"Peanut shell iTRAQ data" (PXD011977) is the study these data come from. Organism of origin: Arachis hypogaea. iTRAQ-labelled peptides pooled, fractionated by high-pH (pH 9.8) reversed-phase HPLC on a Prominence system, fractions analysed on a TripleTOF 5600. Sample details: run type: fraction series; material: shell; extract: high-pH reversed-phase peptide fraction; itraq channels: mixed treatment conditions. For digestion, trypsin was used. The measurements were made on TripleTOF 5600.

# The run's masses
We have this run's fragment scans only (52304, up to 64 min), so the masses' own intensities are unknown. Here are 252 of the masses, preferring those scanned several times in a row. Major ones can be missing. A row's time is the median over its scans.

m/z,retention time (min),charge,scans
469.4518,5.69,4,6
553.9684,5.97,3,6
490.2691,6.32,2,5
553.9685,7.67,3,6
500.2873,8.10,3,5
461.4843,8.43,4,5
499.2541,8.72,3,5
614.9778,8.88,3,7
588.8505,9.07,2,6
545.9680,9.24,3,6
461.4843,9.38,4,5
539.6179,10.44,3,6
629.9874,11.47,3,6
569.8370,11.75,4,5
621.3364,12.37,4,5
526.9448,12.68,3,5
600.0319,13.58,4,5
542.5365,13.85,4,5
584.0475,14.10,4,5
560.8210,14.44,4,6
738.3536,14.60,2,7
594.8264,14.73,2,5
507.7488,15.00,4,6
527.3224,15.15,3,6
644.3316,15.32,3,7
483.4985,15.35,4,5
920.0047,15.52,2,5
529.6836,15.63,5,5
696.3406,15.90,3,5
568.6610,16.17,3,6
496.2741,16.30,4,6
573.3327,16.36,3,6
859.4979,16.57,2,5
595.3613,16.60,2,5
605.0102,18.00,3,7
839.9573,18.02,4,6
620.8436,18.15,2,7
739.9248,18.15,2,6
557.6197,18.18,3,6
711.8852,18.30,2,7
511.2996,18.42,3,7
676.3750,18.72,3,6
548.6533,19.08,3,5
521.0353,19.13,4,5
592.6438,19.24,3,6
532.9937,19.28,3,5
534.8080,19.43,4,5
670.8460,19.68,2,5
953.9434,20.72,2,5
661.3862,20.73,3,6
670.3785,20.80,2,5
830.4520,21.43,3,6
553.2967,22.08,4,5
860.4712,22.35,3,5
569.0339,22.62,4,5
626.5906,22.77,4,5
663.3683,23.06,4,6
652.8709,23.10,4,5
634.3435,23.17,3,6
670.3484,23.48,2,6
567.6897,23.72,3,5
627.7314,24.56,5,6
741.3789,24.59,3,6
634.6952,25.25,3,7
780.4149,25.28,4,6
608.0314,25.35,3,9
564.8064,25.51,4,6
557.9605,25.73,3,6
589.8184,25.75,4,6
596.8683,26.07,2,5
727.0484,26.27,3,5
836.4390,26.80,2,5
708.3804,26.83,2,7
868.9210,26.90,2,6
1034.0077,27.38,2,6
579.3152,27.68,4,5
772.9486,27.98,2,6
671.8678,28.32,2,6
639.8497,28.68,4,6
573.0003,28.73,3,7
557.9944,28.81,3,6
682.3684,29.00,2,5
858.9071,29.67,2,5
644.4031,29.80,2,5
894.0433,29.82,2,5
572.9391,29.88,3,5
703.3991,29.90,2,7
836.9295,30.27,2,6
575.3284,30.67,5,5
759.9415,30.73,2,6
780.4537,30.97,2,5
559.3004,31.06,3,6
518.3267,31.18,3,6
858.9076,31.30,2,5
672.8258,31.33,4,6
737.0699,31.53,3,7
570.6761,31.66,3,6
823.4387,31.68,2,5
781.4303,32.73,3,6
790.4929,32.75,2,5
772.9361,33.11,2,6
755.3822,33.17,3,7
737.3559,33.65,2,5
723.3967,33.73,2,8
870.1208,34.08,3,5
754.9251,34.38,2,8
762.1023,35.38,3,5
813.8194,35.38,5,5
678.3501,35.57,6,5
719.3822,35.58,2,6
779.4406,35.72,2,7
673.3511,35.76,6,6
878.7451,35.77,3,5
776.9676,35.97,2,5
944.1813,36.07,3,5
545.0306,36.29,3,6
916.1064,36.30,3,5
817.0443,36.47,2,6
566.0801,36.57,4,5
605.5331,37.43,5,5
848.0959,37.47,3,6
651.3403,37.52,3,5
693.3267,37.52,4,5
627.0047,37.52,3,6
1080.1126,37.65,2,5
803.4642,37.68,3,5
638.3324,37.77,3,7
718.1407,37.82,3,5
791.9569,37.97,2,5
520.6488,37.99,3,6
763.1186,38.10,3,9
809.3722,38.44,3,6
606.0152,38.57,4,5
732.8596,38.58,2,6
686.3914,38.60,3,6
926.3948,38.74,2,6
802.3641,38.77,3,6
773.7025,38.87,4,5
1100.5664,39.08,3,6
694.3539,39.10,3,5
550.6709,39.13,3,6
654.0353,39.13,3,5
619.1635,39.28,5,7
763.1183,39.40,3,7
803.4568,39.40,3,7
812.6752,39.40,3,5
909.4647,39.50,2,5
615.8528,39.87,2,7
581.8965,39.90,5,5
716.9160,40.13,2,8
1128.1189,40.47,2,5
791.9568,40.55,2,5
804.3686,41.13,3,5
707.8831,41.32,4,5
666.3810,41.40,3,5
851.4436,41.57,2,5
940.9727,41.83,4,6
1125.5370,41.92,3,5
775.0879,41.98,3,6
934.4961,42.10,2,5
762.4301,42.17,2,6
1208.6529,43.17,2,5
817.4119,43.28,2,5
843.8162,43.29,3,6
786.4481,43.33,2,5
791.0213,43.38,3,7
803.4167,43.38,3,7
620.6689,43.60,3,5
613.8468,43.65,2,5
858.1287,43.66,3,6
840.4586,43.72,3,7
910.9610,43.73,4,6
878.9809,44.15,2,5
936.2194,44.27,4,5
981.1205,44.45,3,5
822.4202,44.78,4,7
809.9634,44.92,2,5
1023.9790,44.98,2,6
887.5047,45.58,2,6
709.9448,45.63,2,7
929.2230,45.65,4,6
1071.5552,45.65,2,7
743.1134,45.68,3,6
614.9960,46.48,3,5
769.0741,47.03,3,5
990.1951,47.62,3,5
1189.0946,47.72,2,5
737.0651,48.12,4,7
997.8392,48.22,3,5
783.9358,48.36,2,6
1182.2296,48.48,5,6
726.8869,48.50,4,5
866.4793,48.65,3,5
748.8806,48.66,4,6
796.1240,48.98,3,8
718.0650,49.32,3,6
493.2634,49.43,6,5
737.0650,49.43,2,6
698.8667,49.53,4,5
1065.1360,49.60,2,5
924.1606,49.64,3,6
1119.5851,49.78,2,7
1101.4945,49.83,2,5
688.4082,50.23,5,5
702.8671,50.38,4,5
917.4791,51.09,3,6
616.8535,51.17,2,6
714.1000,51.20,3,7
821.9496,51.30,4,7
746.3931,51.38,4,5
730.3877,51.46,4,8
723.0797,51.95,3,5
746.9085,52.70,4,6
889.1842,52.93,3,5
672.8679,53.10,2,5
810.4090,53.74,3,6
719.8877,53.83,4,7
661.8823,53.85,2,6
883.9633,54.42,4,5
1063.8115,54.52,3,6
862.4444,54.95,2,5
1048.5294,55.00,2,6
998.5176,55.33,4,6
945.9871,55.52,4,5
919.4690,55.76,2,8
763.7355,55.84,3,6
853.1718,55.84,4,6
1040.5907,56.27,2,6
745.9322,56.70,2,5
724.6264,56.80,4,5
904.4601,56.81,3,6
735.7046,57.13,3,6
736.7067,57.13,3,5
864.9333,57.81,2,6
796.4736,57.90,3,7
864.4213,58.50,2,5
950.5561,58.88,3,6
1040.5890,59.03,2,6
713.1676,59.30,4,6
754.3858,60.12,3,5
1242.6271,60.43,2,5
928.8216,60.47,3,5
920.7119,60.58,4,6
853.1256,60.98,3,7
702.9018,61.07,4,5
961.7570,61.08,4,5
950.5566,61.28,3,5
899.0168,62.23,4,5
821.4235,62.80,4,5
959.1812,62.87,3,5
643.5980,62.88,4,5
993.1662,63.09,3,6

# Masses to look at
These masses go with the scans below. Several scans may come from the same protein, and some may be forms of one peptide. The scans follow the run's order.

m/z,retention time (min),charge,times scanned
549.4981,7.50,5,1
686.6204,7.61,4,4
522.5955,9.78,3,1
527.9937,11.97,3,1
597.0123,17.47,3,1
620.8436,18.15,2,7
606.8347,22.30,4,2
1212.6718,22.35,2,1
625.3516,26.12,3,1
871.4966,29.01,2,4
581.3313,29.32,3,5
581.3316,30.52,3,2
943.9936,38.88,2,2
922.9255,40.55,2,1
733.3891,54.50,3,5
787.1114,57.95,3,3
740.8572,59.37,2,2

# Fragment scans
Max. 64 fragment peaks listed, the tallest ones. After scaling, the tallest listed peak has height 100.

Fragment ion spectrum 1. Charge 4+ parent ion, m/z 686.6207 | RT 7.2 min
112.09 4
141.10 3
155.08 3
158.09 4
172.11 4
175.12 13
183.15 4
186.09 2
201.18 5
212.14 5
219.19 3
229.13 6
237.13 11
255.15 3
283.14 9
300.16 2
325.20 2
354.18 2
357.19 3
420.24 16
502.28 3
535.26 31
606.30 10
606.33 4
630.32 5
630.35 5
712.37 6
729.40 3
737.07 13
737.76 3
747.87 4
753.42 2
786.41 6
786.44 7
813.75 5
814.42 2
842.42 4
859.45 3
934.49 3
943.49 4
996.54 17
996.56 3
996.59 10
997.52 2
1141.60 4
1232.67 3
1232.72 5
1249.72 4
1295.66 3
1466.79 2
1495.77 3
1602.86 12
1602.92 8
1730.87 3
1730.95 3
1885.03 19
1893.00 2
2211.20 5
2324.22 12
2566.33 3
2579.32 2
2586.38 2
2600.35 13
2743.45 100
Ranked matches:
1. (itraq8)-DDAPRPGQPGQAPRPIGVGAGAGAAR | 0.99
Annotated peaks: 175.12 -> y1, 502.28 -> y6, 729.40 -> y9, 786.41 -> y10, 996.56 -> y12, 1249.72 -> y14, 753.42 -> y17^2+, 1602.86 -> y18, 1730.95 -> y19, 1885.03 -> y21, 737.07 -> y24^3+, 2324.22 -> y25, 420.24 -> b1, 535.26 -> b2, 606.30 -> b3, 859.45 -> b5, 1141.60 -> b8, 1295.66 -> b10, 712.37 -> b11^2+, 747.87 -> b12^2+, 158.09 -> y1-NH3, 229.13 -> y2-NH3, 300.16 -> y3-NH3, 357.19 -> y4-NH3, 1232.67 -> y14-NH3, 934.49 -> y21-NH3^2+, 842.42 -> b5-NH3, 1730.87 -> b14-NH3, 2743.45 -> prec, 155.08 -> internal-PG, 186.09 -> internal-GQ, 283.14 -> internal-PGQ, 354.18 -> internal-PGQA, 112.09 -> Imm-R-NH3

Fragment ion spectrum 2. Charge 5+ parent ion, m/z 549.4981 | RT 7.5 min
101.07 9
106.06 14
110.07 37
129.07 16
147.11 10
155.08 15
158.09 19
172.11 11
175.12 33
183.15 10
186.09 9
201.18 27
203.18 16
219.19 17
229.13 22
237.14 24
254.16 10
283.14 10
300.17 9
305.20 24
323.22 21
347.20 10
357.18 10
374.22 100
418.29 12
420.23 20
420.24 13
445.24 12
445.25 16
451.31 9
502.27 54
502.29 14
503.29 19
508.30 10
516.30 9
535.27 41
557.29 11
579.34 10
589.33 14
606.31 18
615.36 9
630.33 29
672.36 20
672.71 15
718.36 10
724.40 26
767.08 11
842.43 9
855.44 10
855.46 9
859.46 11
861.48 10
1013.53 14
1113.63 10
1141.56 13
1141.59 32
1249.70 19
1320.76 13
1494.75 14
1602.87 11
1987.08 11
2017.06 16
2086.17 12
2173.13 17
The same neutral mass as scan 1, in a different charge state and at about the same time. Shared peaks include that scan's b2, b3, b5, b8, y1, y6, y14 and y18.
Ranked matches:
1. (itraq8)-DDAPRPGQPGQAPRPIGVGAGAGAAR | 0.99
Annotated peaks: 175.12 -> y1, 374.22 -> y4, 445.25 -> y5, 502.27 -> y6, 630.33 -> y8, 1249.70 -> y14, 1320.76 -> y15, 1602.87 -> y18, 420.24 -> b1, 535.27 -> b2, 606.31 -> b3, 859.46 -> b5, 1013.53 -> b7, 1141.59 -> b8, 1494.75 -> b12, 672.36 -> b17^3+, 724.40 -> b19^3+, 767.08 -> b21^3+, 158.09 -> y1-NH3, 229.13 -> y2-NH3, 300.17 -> y3-NH3, 842.43 -> b5-NH3, 129.07 -> internal-GA, 155.08 -> internal-PG, 186.09 -> internal-GQ, 101.07 -> Imm-Q

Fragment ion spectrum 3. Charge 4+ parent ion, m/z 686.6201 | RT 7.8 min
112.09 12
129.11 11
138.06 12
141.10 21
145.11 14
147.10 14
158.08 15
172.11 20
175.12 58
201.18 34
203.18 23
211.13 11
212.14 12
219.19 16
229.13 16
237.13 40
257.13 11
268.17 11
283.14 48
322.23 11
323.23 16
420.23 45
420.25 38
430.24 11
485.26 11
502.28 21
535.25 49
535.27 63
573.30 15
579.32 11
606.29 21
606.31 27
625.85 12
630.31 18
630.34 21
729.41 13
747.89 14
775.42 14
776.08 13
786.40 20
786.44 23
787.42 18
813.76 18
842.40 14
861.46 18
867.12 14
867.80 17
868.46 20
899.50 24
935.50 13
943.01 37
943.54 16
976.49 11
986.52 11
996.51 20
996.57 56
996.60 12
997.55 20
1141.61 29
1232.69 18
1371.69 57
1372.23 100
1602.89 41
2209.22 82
The same precursor as scan 1. Recurring here: that scan's b3, b8, b12^2+, y1, y6, y9, y12 and y18.
Ranked matches:
1. (itraq8)-DDAPRPGQPGQAPRPIGVGAGAGAAR | 0.99
Annotated peaks: 175.12 -> y1, 502.28 -> y6, 573.30 -> y7, 630.34 -> y8, 729.41 -> y9, 899.50 -> y11, 996.57 -> y12, 1602.89 -> y18, 943.01 -> y21^2+, 2209.22 -> y24, 775.42 -> y25^3+, 535.27 -> b2, 606.31 -> b3, 430.24 -> b5^2+, 1141.61 -> b8, 747.89 -> b12^2+, 229.13 -> y2-NH3, 485.26 -> y6-NH3, 1232.69 -> y14-NH3, 996.51 -> b7-NH3, 787.42 -> b13-H2O^2+, 257.13 -> internal-GQA, 283.14 -> internal-PGQ, 112.09 -> Imm-R-NH3

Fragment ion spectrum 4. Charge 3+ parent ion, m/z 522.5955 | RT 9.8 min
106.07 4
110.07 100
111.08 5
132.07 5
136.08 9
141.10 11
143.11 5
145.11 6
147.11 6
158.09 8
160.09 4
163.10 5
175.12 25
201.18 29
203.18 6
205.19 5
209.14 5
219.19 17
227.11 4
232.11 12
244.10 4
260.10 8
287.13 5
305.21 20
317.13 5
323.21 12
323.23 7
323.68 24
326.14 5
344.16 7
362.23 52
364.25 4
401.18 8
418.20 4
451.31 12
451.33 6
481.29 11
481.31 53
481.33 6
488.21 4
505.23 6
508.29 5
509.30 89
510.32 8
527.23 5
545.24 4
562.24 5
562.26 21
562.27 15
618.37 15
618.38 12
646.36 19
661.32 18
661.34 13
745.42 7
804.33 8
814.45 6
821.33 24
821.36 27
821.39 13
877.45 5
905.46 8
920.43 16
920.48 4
Ranked matches:
1. (itraq8)-GFHVC(cam)VGSGGER | 0.99
Annotated peaks: 175.12 -> y1, 418.20 -> y4, 505.23 -> y5, 562.26 -> y6, 661.32 -> y7, 821.36 -> y8, 920.43 -> y9, 362.23 -> b1, 509.30 -> b2, 646.36 -> b3, 323.68 -> b3^2+, 745.42 -> b4, 905.46 -> b5, 158.09 -> y1-NH3, 287.13 -> y2-NH3, 344.16 -> y3-NH3, 401.18 -> y4-NH3, 488.21 -> y5-NH3, 545.24 -> y6-NH3, 804.33 -> y8-NH3, 481.31 -> a2, 618.37 -> a3, 232.11 -> internal-VC(cam)-CO, 260.10 -> internal-VC(cam), 317.13 -> internal-C(cam)VG, 110.07 -> Imm-H

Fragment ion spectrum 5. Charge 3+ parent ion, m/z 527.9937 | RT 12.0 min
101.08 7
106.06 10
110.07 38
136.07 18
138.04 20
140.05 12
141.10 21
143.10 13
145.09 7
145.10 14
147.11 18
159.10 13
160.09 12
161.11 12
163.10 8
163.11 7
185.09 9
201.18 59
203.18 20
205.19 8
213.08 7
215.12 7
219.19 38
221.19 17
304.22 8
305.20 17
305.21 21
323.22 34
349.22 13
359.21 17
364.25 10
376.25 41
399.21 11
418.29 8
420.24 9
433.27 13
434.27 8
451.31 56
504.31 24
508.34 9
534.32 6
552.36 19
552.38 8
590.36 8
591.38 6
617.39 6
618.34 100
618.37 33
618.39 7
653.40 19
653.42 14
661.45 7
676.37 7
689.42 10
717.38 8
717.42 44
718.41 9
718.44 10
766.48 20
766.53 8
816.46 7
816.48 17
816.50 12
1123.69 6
Ranked matches:
1. (itraq8)-AGANVVLTTK(itraq8) | 0.99
Annotated peaks: 451.31 -> y1, 552.36 -> y2, 653.40 -> y3, 766.48 -> y4, 376.25 -> b1, 433.27 -> b2, 504.31 -> b3, 618.34 -> b4, 717.42 -> b5, 816.48 -> b6, 689.42 -> a5

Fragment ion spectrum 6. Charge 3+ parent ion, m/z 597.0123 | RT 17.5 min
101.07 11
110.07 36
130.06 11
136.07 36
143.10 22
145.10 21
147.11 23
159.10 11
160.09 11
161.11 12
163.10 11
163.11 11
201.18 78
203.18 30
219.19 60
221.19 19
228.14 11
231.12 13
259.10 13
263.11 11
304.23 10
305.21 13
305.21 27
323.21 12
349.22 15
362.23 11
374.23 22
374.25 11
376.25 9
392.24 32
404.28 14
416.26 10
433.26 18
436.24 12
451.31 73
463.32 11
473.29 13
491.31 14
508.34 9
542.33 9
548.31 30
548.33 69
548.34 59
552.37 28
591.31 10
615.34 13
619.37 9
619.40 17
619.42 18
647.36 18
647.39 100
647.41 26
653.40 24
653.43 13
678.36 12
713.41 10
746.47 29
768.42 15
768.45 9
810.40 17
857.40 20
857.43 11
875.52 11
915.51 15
Ranked matches:
1. (itraq8)-SVGVVQFDTTK(itraq8) | 0.99
Annotated peaks: 451.31 -> y1, 552.37 -> y2, 653.40 -> y3, 768.45 -> y4, 915.51 -> y5, 392.24 -> b1, 491.31 -> b2, 548.34 -> b3, 647.39 -> b4, 746.47 -> b5, 463.32 -> a2, 101.07 -> Imm-Q, 305.21 -> tag ion

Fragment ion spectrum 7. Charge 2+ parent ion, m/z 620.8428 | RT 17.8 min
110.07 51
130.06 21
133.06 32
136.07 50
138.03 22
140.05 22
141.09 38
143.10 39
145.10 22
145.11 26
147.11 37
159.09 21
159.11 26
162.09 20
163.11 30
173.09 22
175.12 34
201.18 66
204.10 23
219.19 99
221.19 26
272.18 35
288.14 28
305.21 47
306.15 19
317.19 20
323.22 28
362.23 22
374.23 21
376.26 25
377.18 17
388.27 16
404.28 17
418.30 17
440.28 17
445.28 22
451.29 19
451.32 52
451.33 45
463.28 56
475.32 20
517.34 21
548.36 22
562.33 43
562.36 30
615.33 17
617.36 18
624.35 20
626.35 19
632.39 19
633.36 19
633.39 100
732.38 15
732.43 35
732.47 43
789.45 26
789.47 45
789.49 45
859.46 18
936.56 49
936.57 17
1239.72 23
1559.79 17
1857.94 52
Ranked matches:
1. (itraq8)-GTVAVGFTAN | 0.99
Annotated peaks: 133.06 -> y1, 204.10 -> y2, 362.23 -> b1, 463.28 -> b2, 562.36 -> b3, 633.39 -> b4, 732.47 -> b5, 789.47 -> b6, 936.56 -> b7, 445.28 -> b2-H2O, 306.15 -> internal-GFT, 377.18 -> internal-GFTA, 305.21 -> tag ion

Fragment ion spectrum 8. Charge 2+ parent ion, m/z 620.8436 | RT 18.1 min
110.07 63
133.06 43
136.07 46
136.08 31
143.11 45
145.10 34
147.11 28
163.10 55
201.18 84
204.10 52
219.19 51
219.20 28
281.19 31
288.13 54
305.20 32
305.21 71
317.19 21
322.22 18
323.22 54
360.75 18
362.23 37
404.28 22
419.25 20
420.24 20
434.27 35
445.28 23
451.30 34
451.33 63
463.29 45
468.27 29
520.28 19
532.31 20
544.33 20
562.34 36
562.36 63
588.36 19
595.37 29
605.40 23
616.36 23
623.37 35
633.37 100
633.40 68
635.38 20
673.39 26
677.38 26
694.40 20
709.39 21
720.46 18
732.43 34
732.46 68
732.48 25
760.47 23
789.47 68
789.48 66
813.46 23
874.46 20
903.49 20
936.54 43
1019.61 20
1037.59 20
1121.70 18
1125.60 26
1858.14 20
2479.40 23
Same precursor as scan 7 and at about the same time. The peaks in common include scan 7's b1, b2, b3, b4, b5, b6, y1 and y2.
Ranked matches:
1. (itraq8)-GTVAVGFTAN | 0.99
Annotated peaks: 133.06 -> y1, 204.10 -> y2, 362.23 -> b1, 463.29 -> b2, 562.36 -> b3, 633.37 -> b4, 732.46 -> b5, 789.48 -> b6, 936.54 -> b7, 1037.59 -> b8, 544.33 -> b3-H2O, 305.21 -> tag ion

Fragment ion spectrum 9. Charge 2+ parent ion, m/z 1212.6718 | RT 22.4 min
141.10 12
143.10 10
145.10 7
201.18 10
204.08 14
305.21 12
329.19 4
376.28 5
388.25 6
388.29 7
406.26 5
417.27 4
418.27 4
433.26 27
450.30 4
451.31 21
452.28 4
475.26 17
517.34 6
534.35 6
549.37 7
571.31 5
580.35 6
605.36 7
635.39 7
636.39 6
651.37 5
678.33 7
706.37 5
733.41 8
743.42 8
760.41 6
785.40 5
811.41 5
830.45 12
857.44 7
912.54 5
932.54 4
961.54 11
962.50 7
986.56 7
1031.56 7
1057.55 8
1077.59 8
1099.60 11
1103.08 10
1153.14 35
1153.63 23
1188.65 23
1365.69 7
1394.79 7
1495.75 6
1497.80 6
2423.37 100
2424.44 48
Ranked matches:
1. (itraq8)-TGAAQVEGGIHGLVSYEK(itraq8) | 0.90
Annotated peaks: 580.35 -> y2, 743.42 -> y3, 830.45 -> y4, 406.26 -> b1, 605.36 -> b4, 733.41 -> b5, 961.54 -> b7, 1188.65 -> b10, 1057.55 -> b9-H2O, 1365.69 -> b12-NH3, 305.21 -> tag ion

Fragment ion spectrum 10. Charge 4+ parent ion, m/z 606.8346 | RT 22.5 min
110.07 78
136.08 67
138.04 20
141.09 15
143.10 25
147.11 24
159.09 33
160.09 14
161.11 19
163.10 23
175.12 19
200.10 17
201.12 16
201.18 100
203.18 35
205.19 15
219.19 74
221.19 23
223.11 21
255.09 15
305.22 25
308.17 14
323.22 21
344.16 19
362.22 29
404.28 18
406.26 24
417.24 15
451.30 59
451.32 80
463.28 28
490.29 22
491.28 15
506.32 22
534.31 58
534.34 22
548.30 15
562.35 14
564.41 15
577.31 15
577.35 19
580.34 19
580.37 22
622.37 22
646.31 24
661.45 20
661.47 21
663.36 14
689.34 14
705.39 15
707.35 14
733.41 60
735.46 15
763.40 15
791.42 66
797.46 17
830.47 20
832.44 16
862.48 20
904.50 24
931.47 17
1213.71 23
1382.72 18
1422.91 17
Same neutral mass as scan 9, in a different charge state and at about the same time. Recurring here: scan 9's b1, b5 and y4.
Ranked matches:
1. (itraq8)-TGAAQVEGGIHGLVSYEK(itraq8) | 0.99
Annotated peaks: 451.32 -> y1, 580.37 -> y2, 830.47 -> y4, 406.26 -> b1, 463.28 -> b2, 534.31 -> b3, 733.41 -> b5, 663.36 -> b11^2+, 1382.72 -> b12, 562.35 -> y2-H2O, 506.32 -> a3, 110.07 -> Imm-H, 136.08 -> Imm-Y, 305.22 -> tag ion

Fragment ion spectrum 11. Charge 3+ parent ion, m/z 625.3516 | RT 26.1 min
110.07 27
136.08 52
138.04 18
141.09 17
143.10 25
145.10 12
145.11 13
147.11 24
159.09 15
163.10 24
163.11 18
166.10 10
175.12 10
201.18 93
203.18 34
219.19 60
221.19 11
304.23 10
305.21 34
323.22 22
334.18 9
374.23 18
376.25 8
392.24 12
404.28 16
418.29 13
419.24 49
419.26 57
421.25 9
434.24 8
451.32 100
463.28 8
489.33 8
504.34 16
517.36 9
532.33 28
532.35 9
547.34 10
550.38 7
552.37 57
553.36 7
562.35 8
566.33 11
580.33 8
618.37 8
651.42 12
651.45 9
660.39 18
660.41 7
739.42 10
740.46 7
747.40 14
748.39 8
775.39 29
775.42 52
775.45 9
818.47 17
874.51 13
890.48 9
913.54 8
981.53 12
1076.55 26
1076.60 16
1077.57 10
Ranked matches:
1. (itraq8)-NLQDVSDFVTK(itraq8) | 0.98
Annotated peaks: 451.32 -> y1, 552.37 -> y2, 651.45 -> y3, 913.54 -> y5, 419.26 -> b1, 660.39 -> b3, 775.42 -> b4, 874.51 -> b5, 1076.55 -> b7, 504.34 -> a2

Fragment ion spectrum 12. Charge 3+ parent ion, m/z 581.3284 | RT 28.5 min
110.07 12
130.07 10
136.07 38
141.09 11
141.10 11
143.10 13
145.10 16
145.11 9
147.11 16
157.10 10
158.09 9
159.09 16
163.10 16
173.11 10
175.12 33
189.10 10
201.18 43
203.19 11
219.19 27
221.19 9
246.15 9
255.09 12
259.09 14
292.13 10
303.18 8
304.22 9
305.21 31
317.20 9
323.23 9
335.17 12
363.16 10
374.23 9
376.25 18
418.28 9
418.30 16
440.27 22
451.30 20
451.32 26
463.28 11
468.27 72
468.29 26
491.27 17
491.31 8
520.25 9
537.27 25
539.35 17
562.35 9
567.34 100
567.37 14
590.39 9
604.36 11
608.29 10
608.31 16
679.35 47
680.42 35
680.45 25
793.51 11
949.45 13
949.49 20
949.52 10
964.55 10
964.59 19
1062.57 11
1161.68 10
Ranked matches:
1. (itraq8)-YVILGGGVAAGYAAR | 0.99
Annotated peaks: 175.12 -> y1, 246.15 -> y2, 317.20 -> y3, 537.27 -> y5, 608.31 -> y6, 679.35 -> y7, 949.49 -> y11, 1062.57 -> y12, 468.27 -> b1, 567.34 -> b2, 680.42 -> b3, 793.51 -> b4, 964.59 -> b7, 158.09 -> y1-NH3, 520.25 -> y5-NH3, 539.35 -> a2, 363.16 -> internal-AAGY, 136.07 -> Imm-Y, 305.21 -> tag ion

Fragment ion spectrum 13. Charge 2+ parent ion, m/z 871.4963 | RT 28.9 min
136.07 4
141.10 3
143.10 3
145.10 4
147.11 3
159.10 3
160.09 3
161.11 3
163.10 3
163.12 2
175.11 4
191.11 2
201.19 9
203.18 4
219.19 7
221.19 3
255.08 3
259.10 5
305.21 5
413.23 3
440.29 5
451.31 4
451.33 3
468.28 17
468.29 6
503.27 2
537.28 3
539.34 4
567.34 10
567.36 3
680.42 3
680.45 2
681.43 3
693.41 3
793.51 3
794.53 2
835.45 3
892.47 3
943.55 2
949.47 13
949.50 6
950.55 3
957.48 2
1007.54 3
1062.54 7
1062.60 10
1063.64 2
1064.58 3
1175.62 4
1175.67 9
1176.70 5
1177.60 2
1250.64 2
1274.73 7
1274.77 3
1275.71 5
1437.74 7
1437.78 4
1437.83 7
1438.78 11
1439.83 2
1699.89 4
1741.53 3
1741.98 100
Same neutral mass as scan 12, at another charge and at about the same time. Shared peaks include scan 12's b1, b2, b3, b4, y5 and y11.
Ranked matches:
1. (itraq8)-YVILGGGVAAGYAAR | 0.99
Annotated peaks: 537.28 -> y5, 835.45 -> y9, 892.47 -> y10, 949.50 -> y11, 1175.67 -> y13, 1274.73 -> y14, 468.28 -> b1, 567.34 -> b2, 680.42 -> b3, 793.51 -> b4, 1063.64 -> b8, 440.29 -> a1, 539.34 -> a2, 1741.98 -> prec, 136.07 -> Imm-Y, 305.21 -> tag ion

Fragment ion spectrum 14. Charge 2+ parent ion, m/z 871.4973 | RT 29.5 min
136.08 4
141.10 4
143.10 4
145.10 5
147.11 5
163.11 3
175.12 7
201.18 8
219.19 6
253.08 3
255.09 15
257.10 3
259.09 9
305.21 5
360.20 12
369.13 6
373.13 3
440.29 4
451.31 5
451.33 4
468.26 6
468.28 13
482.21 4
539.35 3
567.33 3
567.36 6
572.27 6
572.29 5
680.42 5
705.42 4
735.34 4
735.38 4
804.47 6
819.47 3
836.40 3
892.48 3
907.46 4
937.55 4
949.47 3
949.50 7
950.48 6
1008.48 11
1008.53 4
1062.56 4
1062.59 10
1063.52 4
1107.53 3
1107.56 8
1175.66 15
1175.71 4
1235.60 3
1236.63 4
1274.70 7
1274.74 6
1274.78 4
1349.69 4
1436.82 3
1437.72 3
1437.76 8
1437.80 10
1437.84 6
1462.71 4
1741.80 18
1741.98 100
The same precursor as scan 13. Shared peaks include that scan's b1, b2, b3, y10, y11, y13 and y14.
Ranked matches:
1. (itraq8)-YVILGGGVAAGYAAR | 0.90
Annotated peaks: 175.12 -> y1, 892.48 -> y10, 949.50 -> y11, 1062.56 -> y12, 1175.66 -> y13, 1274.70 -> y14, 468.28 -> b1, 567.33 -> b2, 680.42 -> b3, 440.29 -> a1, 539.35 -> a2, 136.08 -> Imm-Y

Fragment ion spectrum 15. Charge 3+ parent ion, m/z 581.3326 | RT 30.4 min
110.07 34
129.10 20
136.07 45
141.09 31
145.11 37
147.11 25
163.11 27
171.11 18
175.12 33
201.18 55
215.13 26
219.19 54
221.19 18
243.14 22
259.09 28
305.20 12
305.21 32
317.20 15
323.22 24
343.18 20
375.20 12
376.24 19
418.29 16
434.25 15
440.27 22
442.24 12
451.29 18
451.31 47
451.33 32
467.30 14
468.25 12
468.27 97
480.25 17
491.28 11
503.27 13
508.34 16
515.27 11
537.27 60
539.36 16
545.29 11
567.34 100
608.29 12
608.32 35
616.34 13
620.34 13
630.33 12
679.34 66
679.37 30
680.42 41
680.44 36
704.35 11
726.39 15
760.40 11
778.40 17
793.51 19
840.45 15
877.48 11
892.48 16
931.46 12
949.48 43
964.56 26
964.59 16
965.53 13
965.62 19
The same neutral mass as scan 13, in a different charge state. The peaks in common include that scan's b1, b2, b4, y5, y10 and y11.
Ranked matches:
1. (itraq8)-YVILGGGVAAGYAAR | 0.99
Annotated peaks: 175.12 -> y1, 317.20 -> y3, 480.25 -> y4, 537.27 -> y5, 608.32 -> y6, 679.34 -> y7, 892.48 -> y10, 949.48 -> y11, 468.27 -> b1, 567.34 -> b2, 680.44 -> b3, 793.51 -> b4, 964.59 -> b7, 440.27 -> a1, 136.07 -> Imm-Y

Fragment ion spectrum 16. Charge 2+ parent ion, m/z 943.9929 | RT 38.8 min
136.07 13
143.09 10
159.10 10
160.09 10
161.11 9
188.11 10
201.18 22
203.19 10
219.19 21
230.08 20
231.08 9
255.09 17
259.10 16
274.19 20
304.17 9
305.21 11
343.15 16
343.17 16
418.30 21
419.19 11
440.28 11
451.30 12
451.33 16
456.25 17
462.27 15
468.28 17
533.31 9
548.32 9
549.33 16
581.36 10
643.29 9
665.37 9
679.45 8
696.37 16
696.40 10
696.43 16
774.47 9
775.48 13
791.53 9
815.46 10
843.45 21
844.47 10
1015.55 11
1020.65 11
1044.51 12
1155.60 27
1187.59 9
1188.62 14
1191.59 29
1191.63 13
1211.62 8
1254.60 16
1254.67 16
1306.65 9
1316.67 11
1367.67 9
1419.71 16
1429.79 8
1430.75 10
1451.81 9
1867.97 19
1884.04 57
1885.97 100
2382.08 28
Ranked matches:
1. (itraq8)-YIDFPAEAVDLSSR | 0.85
Annotated peaks: 462.27 -> y4, 1044.51 -> y10, 1191.59 -> y11, 1306.65 -> y12, 1419.71 -> y13, 468.28 -> b1, 581.36 -> b2, 843.45 -> b4, 1211.62 -> b8, 440.28 -> a1, 815.46 -> a4, 136.07 -> Imm-Y

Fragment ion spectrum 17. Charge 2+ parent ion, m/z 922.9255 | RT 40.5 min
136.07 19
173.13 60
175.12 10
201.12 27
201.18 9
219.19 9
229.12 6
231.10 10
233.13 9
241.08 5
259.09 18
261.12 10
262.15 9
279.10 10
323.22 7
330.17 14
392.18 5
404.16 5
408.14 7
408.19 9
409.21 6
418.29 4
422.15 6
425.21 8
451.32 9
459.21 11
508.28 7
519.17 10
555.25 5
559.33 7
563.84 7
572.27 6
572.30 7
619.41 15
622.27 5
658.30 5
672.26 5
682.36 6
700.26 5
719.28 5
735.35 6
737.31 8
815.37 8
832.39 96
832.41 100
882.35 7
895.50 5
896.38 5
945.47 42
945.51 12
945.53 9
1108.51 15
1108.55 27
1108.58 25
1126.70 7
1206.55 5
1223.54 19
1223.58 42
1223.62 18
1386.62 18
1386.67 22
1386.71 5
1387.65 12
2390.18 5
Ranked matches:
1. TVEEYDYLPYFYSR | 0.99
Annotated peaks: 175.12 -> y1, 262.15 -> y2, 425.21 -> y3, 572.27 -> y4, 735.35 -> y5, 832.39 -> y6, 945.47 -> y7, 1108.55 -> y8, 1223.58 -> y9, 1386.62 -> y10, 201.12 -> b2, 330.17 -> b3, 459.21 -> b4, 622.27 -> b5, 737.31 -> b6, 408.19 -> y3-NH3, 555.25 -> y4-NH3, 815.37 -> y6-NH3, 1206.55 -> y9-NH3, 719.28 -> b6-H2O, 882.35 -> b7-H2O, 173.13 -> a2, 231.10 -> internal-EE-CO, 233.13 -> internal-PY-CO, 241.08 -> internal-EE-H2O, 259.09 -> internal-EE, 261.12 -> internal-PY, 279.10 -> internal-YD, 392.18 -> internal-DYL, 408.14 -> internal-EYD, 422.15 -> internal-EEY, 136.07 -> Imm-Y

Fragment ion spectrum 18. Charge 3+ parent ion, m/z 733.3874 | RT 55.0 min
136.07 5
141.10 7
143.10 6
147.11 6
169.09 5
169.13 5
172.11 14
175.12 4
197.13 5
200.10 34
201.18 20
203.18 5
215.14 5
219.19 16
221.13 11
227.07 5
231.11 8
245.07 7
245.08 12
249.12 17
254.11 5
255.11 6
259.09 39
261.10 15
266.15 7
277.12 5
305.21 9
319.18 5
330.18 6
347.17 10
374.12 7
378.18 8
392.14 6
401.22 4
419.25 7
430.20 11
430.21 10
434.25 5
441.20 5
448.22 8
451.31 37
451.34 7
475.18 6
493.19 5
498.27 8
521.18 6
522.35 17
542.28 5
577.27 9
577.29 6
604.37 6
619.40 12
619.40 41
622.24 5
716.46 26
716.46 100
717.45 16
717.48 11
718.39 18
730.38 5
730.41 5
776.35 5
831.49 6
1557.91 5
Ranked matches: unassigned

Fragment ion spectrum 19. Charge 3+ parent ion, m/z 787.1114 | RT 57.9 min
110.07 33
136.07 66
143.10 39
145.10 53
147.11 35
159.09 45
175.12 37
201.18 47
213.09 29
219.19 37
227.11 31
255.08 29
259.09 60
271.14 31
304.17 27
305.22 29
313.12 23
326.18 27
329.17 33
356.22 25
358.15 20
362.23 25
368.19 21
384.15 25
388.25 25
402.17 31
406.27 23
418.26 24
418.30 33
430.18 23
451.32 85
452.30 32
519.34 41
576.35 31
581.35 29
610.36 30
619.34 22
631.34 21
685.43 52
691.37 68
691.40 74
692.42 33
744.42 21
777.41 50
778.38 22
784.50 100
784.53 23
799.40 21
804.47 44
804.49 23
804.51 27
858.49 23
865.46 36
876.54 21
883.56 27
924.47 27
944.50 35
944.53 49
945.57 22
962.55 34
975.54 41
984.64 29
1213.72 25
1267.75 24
Ranked matches:
1. (itraq8)-TIGDIASIADNTVVGNLLIR | 0.90
Annotated peaks: 175.12 -> y1, 685.43 -> y6, 784.50 -> y7, 883.56 -> y8, 984.64 -> y9, 406.27 -> b1, 519.34 -> b2, 576.35 -> b3, 691.40 -> b4, 804.47 -> b5, 962.55 -> b7, 944.53 -> b7-H2O, 271.14 -> internal-VGN

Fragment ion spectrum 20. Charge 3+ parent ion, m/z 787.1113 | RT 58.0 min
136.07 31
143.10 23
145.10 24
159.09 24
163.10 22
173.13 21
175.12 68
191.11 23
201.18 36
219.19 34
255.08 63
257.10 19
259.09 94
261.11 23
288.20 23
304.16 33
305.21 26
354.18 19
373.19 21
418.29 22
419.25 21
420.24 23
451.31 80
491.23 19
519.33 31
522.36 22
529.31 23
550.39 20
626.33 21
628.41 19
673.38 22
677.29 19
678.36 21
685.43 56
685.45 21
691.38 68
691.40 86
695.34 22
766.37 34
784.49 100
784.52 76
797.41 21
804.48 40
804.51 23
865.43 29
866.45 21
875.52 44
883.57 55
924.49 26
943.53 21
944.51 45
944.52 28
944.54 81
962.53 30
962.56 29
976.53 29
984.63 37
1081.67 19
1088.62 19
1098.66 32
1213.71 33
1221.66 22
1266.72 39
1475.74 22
Same precursor as scan 19 and at about the same time. Shared peaks include that scan's b4, b5, b7, y1, y6, y8 and y9.
Ranked matches:
1. (itraq8)-TIGDIASIADNTVVGNLLIR | 0.90
Annotated peaks: 175.12 -> y1, 288.20 -> y2, 628.41 -> y5, 685.43 -> y6, 784.52 -> y7, 883.57 -> y8, 984.63 -> y9, 1098.66 -> y10, 1213.71 -> y11, 691.40 -> b4, 804.48 -> b5, 875.52 -> b6, 962.56 -> b7, 1266.72 -> y12-H2O, 673.38 -> b4-H2O, 944.54 -> b7-H2O

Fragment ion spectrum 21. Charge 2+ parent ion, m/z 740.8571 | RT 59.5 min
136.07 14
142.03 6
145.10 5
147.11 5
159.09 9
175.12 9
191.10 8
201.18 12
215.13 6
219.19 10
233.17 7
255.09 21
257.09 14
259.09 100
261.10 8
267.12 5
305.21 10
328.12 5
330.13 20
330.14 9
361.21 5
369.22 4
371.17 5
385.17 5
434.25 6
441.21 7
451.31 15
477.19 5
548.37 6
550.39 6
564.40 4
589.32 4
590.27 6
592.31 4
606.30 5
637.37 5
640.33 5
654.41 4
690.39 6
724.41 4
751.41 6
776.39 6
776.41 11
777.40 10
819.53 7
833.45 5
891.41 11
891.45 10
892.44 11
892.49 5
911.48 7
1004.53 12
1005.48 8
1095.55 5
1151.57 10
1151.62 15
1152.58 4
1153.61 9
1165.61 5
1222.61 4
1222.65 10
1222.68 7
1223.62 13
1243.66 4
Ranked matches:
1. (itraq8)-AAQNSDAC(cam)PSR | 0.30
Annotated peaks: 175.12 -> y1, 590.27 -> y5, 776.41 -> b5, 891.45 -> b6

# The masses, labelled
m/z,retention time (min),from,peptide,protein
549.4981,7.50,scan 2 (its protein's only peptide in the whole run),(itraq8)-DDAPRPGQPGQAPRPIGVGAGAGAAR,40S ribosomal protein S26 (A0A445BAT1) (rests on one peptide)
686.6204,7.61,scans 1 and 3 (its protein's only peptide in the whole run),(itraq8)-DDAPRPGQPGQAPRPIGVGAGAGAAR,40S ribosomal protein S26 (A0A445BAT1) (rests on one peptide)
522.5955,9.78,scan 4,(itraq8)-GFHVC(cam)VGSGGER,monodehydroascorbate reductase (NADH) (A0A445E7N6)
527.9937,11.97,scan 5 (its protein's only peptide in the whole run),(itraq8)-AGANVVLTTK(itraq8),T-complex protein 1 subunit alpha (A0A6B9VD42) (rests on one peptide)
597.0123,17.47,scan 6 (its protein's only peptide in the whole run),(itraq8)-SVGVVQFDTTK(itraq8),CTLH domain-containing protein (A0A445EMG6) (rests on one peptide)
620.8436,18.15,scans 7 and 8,(itraq8)-GTVAVGFTAN,monodehydroascorbate reductase (NADH) (A0A445E7N6)
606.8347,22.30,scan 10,(itraq8)-TGAAQVEGGIHGLVSYEK(itraq8),Inosine-5'-monophosphate dehydrogenase (A0A445AKN0)
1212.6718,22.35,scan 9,(itraq8)-TGAAQVEGGIHGLVSYEK(itraq8),Inosine-5'-monophosphate dehydrogenase (A0A445AKN0)
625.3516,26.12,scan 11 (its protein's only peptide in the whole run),(itraq8)-NLQDVSDFVTK(itraq8),Brix domain-containing protein (A0A445E2R7) (rests on one peptide)
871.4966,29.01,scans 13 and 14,(itraq8)-YVILGGGVAAGYAAR,monodehydroascorbate reductase (NADH) (A0A445E7N6)
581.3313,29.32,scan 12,(itraq8)-YVILGGGVAAGYAAR,monodehydroascorbate reductase (NADH) (A0A445E7N6)
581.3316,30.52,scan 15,(itraq8)-YVILGGGVAAGYAAR,monodehydroascorbate reductase (NADH) (A0A445E7N6)
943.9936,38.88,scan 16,(itraq8)-YIDFPAEAVDLSSR,Inosine-5'-monophosphate dehydrogenase (A0A445AKN0)
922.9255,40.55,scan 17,TVEEYDYLPYFYSR,monodehydroascorbate reductase (NADH) (A0A445E7N6)
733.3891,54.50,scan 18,not assigned,-
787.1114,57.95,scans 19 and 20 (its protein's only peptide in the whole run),(itraq8)-TIGDIASIADNTVVGNLLIR,Uncharacterized protein (A0A445EP90) (rests on one peptide)
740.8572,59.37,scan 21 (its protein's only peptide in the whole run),(itraq8)-AAQNSDAC(cam)PSR (only a guess),"C2H2-type domain-containing protein (A0A445EDA5), if the peptide is right (rests on one peptide)"

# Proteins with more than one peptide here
- Scans 4, 7, 8, 12, 13, 14, 15 and 17: 4 peptides of monodehydroascorbate reductase (NADH) (Ahy_A02g005596, A0A445E7N6). These scans cover residues 7-21, 64-75, 224-233 and 336-349 of its 433 residues.
- Scans 9, 10 and 16: 2 peptides of Inosine-5'-monophosphate dehydrogenase (Ahy_B02g061329, A0A445AKN0). These scans cover residues 35-48 and 483-500 of its 503 residues.